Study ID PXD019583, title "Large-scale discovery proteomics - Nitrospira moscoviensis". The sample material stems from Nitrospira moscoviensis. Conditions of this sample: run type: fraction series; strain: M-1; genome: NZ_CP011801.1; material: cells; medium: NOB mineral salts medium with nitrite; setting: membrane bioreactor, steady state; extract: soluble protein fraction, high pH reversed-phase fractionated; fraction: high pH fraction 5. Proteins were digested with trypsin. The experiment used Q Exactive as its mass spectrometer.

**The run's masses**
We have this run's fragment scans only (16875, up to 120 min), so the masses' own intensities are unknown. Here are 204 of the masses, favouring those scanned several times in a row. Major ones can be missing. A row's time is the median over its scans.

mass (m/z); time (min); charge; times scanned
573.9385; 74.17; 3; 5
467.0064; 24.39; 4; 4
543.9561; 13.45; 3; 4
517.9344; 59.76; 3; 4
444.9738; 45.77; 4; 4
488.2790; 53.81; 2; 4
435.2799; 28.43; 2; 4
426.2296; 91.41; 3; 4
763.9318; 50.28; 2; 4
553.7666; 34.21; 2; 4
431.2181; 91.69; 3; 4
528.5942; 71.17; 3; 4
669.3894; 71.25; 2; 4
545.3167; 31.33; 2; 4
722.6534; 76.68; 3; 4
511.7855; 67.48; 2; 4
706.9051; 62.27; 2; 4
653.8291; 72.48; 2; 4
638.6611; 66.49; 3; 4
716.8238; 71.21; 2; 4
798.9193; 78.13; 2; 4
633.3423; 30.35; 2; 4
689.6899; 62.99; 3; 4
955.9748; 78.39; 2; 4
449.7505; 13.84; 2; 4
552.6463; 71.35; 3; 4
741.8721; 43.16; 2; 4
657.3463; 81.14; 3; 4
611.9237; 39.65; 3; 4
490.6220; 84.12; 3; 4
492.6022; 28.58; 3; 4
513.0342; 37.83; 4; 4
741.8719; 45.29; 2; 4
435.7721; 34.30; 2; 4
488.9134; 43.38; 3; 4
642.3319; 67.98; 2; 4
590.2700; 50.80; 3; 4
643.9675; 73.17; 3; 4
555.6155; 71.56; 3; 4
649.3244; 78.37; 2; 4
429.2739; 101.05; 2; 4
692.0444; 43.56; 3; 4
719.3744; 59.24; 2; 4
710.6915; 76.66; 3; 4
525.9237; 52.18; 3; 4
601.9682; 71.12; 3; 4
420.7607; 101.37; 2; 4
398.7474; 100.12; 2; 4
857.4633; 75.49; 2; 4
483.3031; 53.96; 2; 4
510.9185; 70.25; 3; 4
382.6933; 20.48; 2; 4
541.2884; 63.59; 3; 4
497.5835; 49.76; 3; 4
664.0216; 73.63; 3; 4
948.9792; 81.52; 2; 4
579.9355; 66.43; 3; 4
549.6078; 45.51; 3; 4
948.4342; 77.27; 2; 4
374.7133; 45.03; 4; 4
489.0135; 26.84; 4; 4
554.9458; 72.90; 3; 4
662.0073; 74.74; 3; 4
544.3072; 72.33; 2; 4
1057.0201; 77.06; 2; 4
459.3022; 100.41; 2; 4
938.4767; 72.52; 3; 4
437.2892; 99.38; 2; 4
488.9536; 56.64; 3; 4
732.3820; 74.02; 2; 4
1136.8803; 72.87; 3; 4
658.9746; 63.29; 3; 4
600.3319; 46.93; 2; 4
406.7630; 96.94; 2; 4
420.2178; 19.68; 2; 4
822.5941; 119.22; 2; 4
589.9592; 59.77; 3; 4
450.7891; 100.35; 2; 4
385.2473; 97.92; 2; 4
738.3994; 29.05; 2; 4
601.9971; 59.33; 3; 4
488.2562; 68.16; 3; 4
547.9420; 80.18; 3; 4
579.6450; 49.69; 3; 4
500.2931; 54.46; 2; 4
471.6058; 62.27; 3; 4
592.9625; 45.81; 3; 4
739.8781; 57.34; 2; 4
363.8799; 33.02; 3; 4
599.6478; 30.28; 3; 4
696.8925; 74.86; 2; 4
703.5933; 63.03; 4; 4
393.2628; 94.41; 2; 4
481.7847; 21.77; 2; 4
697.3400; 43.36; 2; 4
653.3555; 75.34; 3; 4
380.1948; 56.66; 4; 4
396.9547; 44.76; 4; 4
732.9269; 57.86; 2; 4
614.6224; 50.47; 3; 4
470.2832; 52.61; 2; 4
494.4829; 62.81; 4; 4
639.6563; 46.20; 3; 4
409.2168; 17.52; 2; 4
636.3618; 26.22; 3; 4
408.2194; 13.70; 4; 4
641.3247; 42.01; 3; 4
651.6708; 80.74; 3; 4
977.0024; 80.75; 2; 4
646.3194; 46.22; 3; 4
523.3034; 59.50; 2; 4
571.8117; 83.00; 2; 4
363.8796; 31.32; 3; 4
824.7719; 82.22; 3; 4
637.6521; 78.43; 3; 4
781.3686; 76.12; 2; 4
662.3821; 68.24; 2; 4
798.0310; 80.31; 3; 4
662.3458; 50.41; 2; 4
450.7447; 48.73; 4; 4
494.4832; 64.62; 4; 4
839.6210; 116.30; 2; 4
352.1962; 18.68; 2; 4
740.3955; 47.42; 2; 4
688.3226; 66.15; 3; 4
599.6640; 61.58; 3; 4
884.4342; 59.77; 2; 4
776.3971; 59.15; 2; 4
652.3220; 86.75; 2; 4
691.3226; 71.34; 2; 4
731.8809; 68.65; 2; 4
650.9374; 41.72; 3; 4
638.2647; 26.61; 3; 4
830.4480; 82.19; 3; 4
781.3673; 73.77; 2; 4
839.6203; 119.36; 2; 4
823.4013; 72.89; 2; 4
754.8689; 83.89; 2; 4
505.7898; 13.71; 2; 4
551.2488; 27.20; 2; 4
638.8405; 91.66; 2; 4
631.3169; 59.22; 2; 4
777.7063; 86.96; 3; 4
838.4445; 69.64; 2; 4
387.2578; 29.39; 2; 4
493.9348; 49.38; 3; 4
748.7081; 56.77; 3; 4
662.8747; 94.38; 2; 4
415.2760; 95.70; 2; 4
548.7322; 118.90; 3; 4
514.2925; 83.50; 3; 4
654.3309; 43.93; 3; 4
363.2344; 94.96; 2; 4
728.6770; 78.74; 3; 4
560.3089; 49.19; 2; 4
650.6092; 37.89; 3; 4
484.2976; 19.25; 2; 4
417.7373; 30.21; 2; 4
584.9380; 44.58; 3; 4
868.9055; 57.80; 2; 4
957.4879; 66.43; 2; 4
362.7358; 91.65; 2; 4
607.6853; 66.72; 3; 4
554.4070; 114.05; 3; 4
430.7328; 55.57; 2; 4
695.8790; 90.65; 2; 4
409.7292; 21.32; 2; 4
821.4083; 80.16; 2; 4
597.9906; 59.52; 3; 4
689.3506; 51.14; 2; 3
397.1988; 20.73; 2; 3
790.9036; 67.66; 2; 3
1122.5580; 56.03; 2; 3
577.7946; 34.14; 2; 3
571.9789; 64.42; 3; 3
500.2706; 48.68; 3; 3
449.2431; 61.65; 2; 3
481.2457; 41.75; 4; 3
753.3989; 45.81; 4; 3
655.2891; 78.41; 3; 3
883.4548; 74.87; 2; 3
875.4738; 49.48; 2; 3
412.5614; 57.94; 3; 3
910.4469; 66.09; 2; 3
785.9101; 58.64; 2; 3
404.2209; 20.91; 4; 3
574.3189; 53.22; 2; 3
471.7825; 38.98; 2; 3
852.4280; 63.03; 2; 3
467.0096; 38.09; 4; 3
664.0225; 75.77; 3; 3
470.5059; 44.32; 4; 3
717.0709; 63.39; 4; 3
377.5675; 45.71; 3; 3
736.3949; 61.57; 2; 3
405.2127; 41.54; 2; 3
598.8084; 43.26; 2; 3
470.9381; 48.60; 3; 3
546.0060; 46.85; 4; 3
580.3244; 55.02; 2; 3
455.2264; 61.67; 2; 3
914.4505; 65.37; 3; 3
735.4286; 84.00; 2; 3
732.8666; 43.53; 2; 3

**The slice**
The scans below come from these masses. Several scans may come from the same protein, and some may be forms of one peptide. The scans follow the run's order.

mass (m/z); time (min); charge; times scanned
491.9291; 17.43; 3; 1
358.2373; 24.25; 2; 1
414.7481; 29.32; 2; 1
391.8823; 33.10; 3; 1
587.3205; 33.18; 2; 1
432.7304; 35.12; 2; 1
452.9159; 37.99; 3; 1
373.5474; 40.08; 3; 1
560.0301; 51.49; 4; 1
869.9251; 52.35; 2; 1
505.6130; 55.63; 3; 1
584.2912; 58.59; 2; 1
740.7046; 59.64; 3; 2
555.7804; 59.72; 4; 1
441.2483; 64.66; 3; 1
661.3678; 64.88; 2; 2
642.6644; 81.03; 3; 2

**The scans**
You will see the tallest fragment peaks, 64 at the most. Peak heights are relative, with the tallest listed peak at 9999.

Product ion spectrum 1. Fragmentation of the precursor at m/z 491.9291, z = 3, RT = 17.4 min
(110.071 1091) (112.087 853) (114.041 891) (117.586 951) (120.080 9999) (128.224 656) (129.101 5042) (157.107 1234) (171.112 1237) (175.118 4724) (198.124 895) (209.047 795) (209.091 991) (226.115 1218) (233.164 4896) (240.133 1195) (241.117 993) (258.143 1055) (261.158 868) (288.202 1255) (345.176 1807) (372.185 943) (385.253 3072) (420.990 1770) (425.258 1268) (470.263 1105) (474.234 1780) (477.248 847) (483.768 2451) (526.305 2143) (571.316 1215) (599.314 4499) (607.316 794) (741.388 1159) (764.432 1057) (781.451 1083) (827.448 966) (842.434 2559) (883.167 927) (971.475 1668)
Putative peptide: FINKETSQTHLR, 0.99
Protein: Putative Peptidase M16 (NITMOv2_4602, A0A0K2GJE6)
Marked peaks: 175.118: y1+; 288.202: y2+; 425.258: y3+; 526.305: y4+; 741.388: y6+; 842.434: y7+; 971.475: y8+; 607.316: y10++; 261.158: b2+; 157.107: y1-H2O+; 477.248: y8-H2O++; 233.164: a2+; 240.133: internal KE-H2O; 258.143: internal KE; 372.185: internal NKE; 110.071: immonium H; 112.087: immonium R-NH3; 120.080: immonium F

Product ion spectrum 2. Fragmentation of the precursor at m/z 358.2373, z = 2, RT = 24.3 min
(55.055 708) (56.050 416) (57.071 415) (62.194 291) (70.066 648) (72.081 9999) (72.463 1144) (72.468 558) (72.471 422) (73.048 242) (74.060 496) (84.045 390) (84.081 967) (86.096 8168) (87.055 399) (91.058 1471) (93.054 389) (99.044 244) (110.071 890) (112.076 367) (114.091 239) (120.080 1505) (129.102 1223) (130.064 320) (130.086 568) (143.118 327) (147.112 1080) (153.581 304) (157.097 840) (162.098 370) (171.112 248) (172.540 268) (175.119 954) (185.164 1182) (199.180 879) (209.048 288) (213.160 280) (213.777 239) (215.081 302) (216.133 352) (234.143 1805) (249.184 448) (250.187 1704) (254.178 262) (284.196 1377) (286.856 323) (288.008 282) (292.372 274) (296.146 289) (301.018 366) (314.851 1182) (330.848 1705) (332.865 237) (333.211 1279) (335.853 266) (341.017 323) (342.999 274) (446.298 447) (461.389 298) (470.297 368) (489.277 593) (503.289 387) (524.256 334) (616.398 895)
Putative peptide: VGILVSK, 0.99
Protein: Formyltetrahydrofolate deformylase (purU, A0A0K2G6V3)
Marked peaks: 147.112: y1+; 234.143: y2+; 333.211: y3+; 446.298: y4+; 616.398: y6+; 157.097: b2+; 130.086: y1-NH3+; 216.133: y2-H2O+; 129.102: a2+; 143.118: internal GI-CO; 171.112: internal GI; 185.164: internal LV-CO; 213.160: internal LV; 284.196: internal GIL; 72.081: immonium V; 84.081: immonium K-NH3; 86.096: immonium L/I

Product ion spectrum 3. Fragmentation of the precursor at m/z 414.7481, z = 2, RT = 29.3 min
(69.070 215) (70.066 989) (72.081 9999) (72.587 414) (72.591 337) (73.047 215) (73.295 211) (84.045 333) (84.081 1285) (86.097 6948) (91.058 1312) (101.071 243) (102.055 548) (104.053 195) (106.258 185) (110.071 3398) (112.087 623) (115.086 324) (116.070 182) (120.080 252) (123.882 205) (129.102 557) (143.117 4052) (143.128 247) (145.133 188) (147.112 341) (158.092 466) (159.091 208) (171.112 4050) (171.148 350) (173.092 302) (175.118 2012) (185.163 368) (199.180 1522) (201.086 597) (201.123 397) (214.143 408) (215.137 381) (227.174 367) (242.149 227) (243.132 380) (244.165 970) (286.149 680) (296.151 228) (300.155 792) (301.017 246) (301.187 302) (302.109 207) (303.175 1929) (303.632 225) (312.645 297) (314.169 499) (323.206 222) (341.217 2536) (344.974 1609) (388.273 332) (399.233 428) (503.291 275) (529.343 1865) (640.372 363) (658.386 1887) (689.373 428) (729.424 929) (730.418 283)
Putative peptide: VAELLGAR, 0.99
Protein: Uncharacterized protein (NITMOv2_1184, A0A0K2G9I3)
Marked peaks: 175.118: y1+; 303.175: y3+; 529.343: y5+; 658.386: y6+; 729.424: y7+; 171.112: b2+; 300.155: b3+; 158.092: y1-NH3+; 286.149: y3-NH3+; 399.233: y4-NH3+; 640.372: y6-H2O+; 143.117: a2+; 173.092: internal AE-CO; 199.180: internal LL-CO; 201.086: internal AE; 215.137: internal EL-CO; 227.174: internal LL; 242.149: internal LGA; 243.132: internal EL; 314.169: internal AEL; 72.081: immonium V; 84.045: immonium E-H2O; 86.097: immonium L/I; 102.055: immonium E; 112.087: immonium R-NH3

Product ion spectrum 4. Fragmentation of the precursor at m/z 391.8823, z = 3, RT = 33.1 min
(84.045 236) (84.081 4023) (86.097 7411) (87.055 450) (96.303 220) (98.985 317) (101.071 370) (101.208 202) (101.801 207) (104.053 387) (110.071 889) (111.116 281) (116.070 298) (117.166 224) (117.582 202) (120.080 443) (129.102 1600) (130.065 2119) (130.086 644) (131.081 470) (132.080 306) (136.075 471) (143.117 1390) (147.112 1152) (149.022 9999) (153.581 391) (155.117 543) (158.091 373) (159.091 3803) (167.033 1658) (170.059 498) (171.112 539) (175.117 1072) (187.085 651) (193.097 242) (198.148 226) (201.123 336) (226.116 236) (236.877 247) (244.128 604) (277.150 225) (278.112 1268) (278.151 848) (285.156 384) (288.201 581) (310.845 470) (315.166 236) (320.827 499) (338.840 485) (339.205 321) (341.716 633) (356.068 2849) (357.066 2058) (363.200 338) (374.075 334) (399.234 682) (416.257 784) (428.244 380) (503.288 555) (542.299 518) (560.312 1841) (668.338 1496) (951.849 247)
Putative peptide: KDIAWGSQIR, 0.99
Protein: Peptide chain release factor 2 (prfB, A0A0K2GCL6)
Marked peaks: 175.117: y1+; 288.201: y2+; 416.257: y3+; 503.288: y4+; 560.312: y5+; 244.128: b2+; 428.244: b4+; 158.091: y1-NH3+; 399.234: y3-NH3+; 542.299: y5-H2O+; 226.116: b2-H2O+; 339.205: b3-H2O+; 84.045: immonium Q-NH3; 84.081: immonium K-NH3; 86.097: immonium L/I; 101.071: immonium Q; 159.091: immonium W

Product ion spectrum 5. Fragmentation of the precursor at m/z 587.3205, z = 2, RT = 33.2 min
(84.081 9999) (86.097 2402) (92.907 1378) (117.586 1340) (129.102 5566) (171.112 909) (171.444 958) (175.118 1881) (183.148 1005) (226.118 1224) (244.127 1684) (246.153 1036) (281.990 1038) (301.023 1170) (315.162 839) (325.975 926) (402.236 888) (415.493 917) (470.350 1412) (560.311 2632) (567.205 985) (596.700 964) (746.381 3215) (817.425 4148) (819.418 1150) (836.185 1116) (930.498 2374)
The same neutral mass as scan 4, in a different charge state and at about the same time. Recurring here: that scan's b2+, y1+ and y5+.
Putative peptide: KDIAWGSQIR, 0.99
Protein: Peptide chain release factor 2 (prfB, A0A0K2GCL6)
Marked peaks: 175.118: y1+; 560.311: y5+; 746.381: y6+; 817.425: y7+; 244.127: b2+; 226.118: b2-H2O+; 84.081: immonium K-NH3; 86.097: immonium L/I

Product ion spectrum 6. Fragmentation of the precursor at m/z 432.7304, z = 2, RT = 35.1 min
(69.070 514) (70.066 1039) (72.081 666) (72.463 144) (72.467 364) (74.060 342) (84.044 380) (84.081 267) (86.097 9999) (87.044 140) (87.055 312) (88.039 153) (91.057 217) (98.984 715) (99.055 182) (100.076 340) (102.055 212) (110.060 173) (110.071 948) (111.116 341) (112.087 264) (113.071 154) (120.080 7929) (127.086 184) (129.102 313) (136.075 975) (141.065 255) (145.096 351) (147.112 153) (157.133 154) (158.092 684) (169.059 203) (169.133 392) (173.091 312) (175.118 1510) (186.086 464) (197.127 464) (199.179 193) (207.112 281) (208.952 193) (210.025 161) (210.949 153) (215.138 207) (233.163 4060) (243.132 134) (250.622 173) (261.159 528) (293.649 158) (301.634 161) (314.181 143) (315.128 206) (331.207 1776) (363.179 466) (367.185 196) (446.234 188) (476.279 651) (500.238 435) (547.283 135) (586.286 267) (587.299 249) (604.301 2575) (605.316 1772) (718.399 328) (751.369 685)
Putative peptide: LFGTDGVR, 0.99
Protein: Phosphoglucosamine mutase (glmM, A0A0K2GC66)
Marked peaks: 175.118: y1+; 331.207: y3+; 446.234: y4+; 547.283: y5+; 604.301: y6+; 751.369: y7+; 261.159: b2+; 158.092: y1-NH3+; 314.181: y3-NH3+; 586.286: y6-H2O+; 293.649: y6-H2O++; 367.185: y7-H2O++; 233.163: a2+; 72.081: immonium V; 74.060: immonium T; 86.097: immonium L/I; 88.039: immonium D; 112.087: immonium R-NH3; 120.080: immonium F

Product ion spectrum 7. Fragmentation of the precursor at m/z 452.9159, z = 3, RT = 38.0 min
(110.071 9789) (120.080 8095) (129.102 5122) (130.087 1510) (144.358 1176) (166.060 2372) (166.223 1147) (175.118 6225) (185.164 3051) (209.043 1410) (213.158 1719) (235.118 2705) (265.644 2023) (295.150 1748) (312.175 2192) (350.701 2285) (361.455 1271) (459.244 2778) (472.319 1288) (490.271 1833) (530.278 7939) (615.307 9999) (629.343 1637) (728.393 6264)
Putative peptide: ITREDLVAFHR, 0.99
Protein: Putative Peptidase M16 (NITMOv2_4602, A0A0K2GJE6)
Marked peaks: 175.118: y1+; 312.175: y2+; 459.244: y3+; 530.278: y4+; 265.644: y4++; 629.343: y5+; 615.307: b5+; 728.393: b6+; 295.150: y2-NH3+; 185.164: internal LV-CO; 213.158: internal LV; 110.071: immonium H; 120.080: immonium F

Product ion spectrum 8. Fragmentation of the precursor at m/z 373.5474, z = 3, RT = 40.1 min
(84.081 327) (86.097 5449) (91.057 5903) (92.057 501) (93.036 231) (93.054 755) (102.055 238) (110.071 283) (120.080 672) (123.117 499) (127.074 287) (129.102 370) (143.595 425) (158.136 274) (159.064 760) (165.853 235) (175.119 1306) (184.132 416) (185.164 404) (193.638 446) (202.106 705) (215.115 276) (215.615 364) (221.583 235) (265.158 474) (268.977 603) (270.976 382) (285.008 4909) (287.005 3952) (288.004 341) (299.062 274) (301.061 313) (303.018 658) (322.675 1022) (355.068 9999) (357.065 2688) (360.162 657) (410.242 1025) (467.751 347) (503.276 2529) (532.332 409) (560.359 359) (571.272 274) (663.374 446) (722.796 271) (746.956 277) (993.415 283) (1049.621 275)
Putative peptide: IADRVEFLR, 0.99
Protein: Endolytic murein transglycosylase (mltG, A0A0K2GD72)
Marked peaks: 175.119: y1+; 663.374: y5+; 410.242: y6++; 467.751: y7++; 503.276: y8++; 86.097: immonium L/I; 102.055: immonium E; 120.080: immonium F

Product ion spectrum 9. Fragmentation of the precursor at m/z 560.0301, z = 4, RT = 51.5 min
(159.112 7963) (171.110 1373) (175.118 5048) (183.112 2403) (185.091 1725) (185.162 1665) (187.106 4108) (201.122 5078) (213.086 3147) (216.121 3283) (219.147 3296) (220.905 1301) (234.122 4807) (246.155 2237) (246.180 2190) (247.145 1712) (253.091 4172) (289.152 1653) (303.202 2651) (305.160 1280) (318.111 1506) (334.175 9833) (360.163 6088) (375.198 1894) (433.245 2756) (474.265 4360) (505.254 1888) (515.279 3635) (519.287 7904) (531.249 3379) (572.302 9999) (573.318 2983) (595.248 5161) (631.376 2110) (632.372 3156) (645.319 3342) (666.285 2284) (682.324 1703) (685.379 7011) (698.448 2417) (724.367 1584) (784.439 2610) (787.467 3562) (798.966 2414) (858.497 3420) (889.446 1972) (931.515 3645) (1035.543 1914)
Putative peptide: DHGTTLVLVTHDPALAGSM[+15.9949]ER picked at isotope +1, 0.85
Protein: Putative transporter subunit: ATP-binding component of ABC superfamily (ybbA, A0A0K2G6Z6)
Marked peaks: 175.118: y1+; 595.248: y5+; 666.285: y6+; 253.091: b2+; 724.367: b7+; 519.287: b10++; 645.319: b12++; 531.249: y5-CH4SO+

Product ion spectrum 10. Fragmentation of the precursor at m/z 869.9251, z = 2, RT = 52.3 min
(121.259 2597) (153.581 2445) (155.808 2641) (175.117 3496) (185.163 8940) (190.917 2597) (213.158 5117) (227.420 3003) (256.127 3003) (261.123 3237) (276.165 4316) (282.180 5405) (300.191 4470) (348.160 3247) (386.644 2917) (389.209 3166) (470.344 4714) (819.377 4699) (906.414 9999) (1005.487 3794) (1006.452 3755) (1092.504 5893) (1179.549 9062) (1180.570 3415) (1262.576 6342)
Putative peptide: LVSLM[+15.9949]SSVSGEEVETR, 0.99
Protein: Uncharacterized protein (NITMOv2_1184, A0A0K2G9I3)
Marked peaks: 175.117: y1+; 276.165: y2+; 819.377: y7+; 906.414: y8+; 1005.487: y9+; 1092.504: y10+; 1179.549: y11+; 213.158: b2+; 300.191: b3+; 1262.576: y12-CH4SO+; 282.180: b3-H2O+; 185.163: a2+; 261.123: internal LM[+15.9949]

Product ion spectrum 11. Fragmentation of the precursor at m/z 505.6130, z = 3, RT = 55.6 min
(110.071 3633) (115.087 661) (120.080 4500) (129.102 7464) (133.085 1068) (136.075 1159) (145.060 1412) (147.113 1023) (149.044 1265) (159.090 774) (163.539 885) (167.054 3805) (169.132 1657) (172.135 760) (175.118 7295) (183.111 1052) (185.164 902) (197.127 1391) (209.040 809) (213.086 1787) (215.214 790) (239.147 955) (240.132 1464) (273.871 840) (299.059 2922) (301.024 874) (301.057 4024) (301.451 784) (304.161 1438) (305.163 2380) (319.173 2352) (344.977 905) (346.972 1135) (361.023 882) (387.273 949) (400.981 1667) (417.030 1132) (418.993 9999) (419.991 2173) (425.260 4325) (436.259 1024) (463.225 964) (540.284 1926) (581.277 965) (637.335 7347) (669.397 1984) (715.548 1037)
Putative peptide: [-17.0265]-QKPVLESIPDIHR, 0.99
Protein: Phosphoglucosamine mutase (glmM, A0A0K2GC66)
Marked peaks: 175.118: y1+; 425.260: y3+; 540.284: y4+; 637.335: y5+; 319.173: y5++; 240.132: b2+; 436.259: b4+; 463.225: internal PDIH; 110.071: immonium H

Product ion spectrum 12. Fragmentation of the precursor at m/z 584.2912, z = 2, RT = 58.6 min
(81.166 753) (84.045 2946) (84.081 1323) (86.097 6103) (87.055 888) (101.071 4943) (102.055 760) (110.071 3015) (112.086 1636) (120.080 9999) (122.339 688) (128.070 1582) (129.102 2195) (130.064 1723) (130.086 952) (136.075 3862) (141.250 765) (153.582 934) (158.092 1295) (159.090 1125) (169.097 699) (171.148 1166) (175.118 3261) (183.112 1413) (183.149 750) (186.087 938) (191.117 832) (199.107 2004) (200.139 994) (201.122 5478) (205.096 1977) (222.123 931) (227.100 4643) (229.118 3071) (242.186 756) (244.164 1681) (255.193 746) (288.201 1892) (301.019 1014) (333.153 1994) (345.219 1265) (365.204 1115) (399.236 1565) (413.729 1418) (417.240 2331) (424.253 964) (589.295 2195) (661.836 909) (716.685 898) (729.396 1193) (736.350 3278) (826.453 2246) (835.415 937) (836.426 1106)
Putative peptide: FGQVFGDELR, 0.99
Protein: Endolytic murein transglycosylase (mltG, A0A0K2GD72)
Marked peaks: 175.118: y1+; 288.201: y2+; 417.240: y3+; 589.295: y5+; 736.350: y6+; 835.415: y7+; 205.096: b2+; 333.153: b3+; 158.092: y1-NH3+; 399.236: y3-H2O+; 84.045: immonium E-H2O; 86.097: immonium L/I; 101.071: immonium Q; 102.055: immonium E; 112.086: immonium R-NH3; 120.080: immonium F

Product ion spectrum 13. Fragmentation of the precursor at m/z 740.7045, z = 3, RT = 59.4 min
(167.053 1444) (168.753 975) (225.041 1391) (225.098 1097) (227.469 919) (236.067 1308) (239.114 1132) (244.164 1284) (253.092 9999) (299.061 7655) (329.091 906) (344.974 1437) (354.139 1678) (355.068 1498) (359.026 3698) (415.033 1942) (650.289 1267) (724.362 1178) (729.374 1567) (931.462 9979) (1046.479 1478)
Putative peptide: DHGTTLVLVTHDPALAGSMER, 0.90
Protein: Putative transporter subunit: ATP-binding component of ABC superfamily (ybbA, A0A0K2G6Z6)
Marked peaks: 650.289: y6+; 931.462: y9+; 1046.479: y10+; 253.092: b2+; 724.362: b7+; 729.374: b14++; 225.098: a2+; 239.114: internal TH; 354.139: internal THD

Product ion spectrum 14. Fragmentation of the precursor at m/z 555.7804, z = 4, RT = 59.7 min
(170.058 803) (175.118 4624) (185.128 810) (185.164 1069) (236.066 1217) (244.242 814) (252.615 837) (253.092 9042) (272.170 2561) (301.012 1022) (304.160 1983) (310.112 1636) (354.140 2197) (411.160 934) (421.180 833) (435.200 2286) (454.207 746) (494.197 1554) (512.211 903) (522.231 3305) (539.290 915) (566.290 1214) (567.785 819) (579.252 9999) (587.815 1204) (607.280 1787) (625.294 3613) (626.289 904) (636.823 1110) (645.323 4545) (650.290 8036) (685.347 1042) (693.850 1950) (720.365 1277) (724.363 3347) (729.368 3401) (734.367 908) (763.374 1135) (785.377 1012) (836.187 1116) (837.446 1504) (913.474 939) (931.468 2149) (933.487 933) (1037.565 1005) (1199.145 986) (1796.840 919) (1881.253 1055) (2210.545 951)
Same neutral mass as scan 13, at another charge and at about the same time. The peaks in common include that scan's b2+, b7+, b14++, y6+ and y9+.
Putative peptide: DHGTTLVLVTHDPALAGSMER, 0.99
Protein: Putative transporter subunit: ATP-binding component of ABC superfamily (ybbA, A0A0K2G6Z6)
Marked peaks: 175.118: y1+; 304.160: y2+; 435.200: y3+; 522.231: y4+; 579.252: y5+; 650.290: y6+; 763.374: y7+; 931.468: y9+; 253.092: b2+; 310.112: b3+; 411.160: b4+; 512.211: b5+; 625.294: b6+; 724.363: b7+; 837.446: b8+; 1037.565: b10+; 587.815: b11++; 645.323: b12++; 693.850: b13++; 729.368: b14++; 252.615: y4-H2O++; 494.197: b5-H2O+; 607.280: b6-H2O+; 720.365: b14-H2O++; 185.128: internal AL; 354.140: internal THD; 421.180: internal HDPA

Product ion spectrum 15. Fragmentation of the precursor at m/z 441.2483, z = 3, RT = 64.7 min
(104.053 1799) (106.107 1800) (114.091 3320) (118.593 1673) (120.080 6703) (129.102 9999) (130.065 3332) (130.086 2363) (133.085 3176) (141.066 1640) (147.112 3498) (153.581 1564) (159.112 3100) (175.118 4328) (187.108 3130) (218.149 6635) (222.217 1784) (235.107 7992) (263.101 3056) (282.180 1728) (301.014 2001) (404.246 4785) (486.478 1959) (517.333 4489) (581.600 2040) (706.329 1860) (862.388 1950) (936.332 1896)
Putative peptide: DFLKDSVLSVAK, 0.99
Protein: Ferredoxin-type protein NapG (napG, A0A0K2GGD4)
Marked peaks: 147.112: y1+; 218.149: y2+; 159.112: y3++; 404.246: y4+; 517.333: y5+; 263.101: b2+; 706.329: b6+; 129.102: y1-H2O+; 130.086: y1-NH3+; 235.107: a2+; 187.108: internal SV; 120.080: immonium F

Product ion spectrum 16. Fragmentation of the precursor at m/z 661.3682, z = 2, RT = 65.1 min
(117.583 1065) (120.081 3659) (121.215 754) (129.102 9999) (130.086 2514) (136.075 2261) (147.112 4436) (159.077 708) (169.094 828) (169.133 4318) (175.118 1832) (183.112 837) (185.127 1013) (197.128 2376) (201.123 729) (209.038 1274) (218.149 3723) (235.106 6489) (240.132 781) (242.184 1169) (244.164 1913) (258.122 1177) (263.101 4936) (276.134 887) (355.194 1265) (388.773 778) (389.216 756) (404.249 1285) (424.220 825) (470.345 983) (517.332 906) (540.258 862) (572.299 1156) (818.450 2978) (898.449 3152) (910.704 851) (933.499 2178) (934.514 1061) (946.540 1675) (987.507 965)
Same neutral mass as scan 15, at another charge and at about the same time. The peaks in common include scan 15's b2+, y1+, y2+, y4+ and y5+.
Putative peptide: DFLKDSVLSVAK, 0.99
Protein: Ferredoxin-type protein NapG (napG, A0A0K2GGD4)
Marked peaks: 147.112: y1+; 218.149: y2+; 404.249: y4+; 517.332: y5+; 818.450: y8+; 263.101: b2+; 129.102: y1-H2O+; 130.086: y1-NH3+; 201.123: y2-NH3+; 987.507: b9-H2O+; 235.106: a2+; 242.184: internal LK; 120.081: immonium F

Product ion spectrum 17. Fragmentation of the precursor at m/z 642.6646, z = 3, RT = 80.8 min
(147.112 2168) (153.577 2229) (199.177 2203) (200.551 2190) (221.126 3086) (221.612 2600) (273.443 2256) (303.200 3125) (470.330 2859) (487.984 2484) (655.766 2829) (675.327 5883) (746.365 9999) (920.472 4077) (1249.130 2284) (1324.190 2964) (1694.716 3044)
Putative peptide: TFKVDTLDFLAGDEAGVK, 0.90
Protein: Peptide chain release factor 2 (prfB, A0A0K2GCL6)
Marked peaks: 147.112: y1+; 303.200: y3+; 675.327: y7+; 746.365: y8+; 920.472: b8+; 221.126: a2+

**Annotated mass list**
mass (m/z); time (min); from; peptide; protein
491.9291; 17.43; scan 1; FINKETSQTHLR; Putative Peptidase M16 (A0A0K2GJE6)
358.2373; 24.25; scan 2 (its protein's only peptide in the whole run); VGILVSK; purU (rests on one peptide)
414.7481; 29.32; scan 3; VAELLGAR; Uncharacterized protein (A0A0K2G9I3)
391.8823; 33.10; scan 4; KDIAWGSQIR; prfB
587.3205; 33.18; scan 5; KDIAWGSQIR; prfB
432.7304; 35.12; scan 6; LFGTDGVR; glmM
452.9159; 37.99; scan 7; ITREDLVAFHR; Putative Peptidase M16 (A0A0K2GJE6)
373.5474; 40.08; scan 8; IADRVEFLR; mltG
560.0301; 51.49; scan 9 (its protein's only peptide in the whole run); DHGTTLVLVTHDPALAGSM[+15.9949]ER picked at isotope +1; ybbA (rests on one peptide)
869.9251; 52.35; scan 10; LVSLM[+15.9949]SSVSGEEVETR; Uncharacterized protein (A0A0K2G9I3)
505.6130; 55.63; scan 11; [-17.0265]-QKPVLESIPDIHR; glmM
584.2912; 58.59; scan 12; FGQVFGDELR; mltG
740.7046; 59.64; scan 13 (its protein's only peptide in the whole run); DHGTTLVLVTHDPALAGSMER; ybbA (rests on one peptide)
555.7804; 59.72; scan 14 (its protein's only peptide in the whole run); DHGTTLVLVTHDPALAGSMER; ybbA (rests on one peptide)
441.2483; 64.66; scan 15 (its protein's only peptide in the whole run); DFLKDSVLSVAK; napG (rests on one peptide)
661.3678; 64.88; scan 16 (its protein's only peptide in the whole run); DFLKDSVLSVAK; napG (rests on one peptide)
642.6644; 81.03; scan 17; TFKVDTLDFLAGDEAGVK; prfB

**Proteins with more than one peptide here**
- Scans 1 and 7: 2 peptides of Putative Peptidase M16 (NITMOv2_4602, A0A0K2GJE6). These scans cover residues 223-233 and 290-301 of its 492 residues.
- Scans 3 and 10: 2 peptides of Uncharacterized protein (NITMOv2_1184, A0A0K2G9I3). These scans cover residues 146-153 and 210-225 of its 277 residues.
- Scans 4, 5 and 17: 2 peptides of Peptide chain release factor 2 (prfB, A0A0K2GCL6). These scans cover residues 156-173 and 311-320 of its 381 residues.
- Scans 6 and 11: 2 peptides of Phosphoglucosamine mutase (glmM, A0A0K2GC66). These scans cover residues 12-19 and 391-403 of its 457 residues.
- Scans 8 and 12: 2 peptides of Endolytic murein transglycosylase (mltG, A0A0K2GD72). These scans cover residues 134-142 and 188-197 of its 360 residues.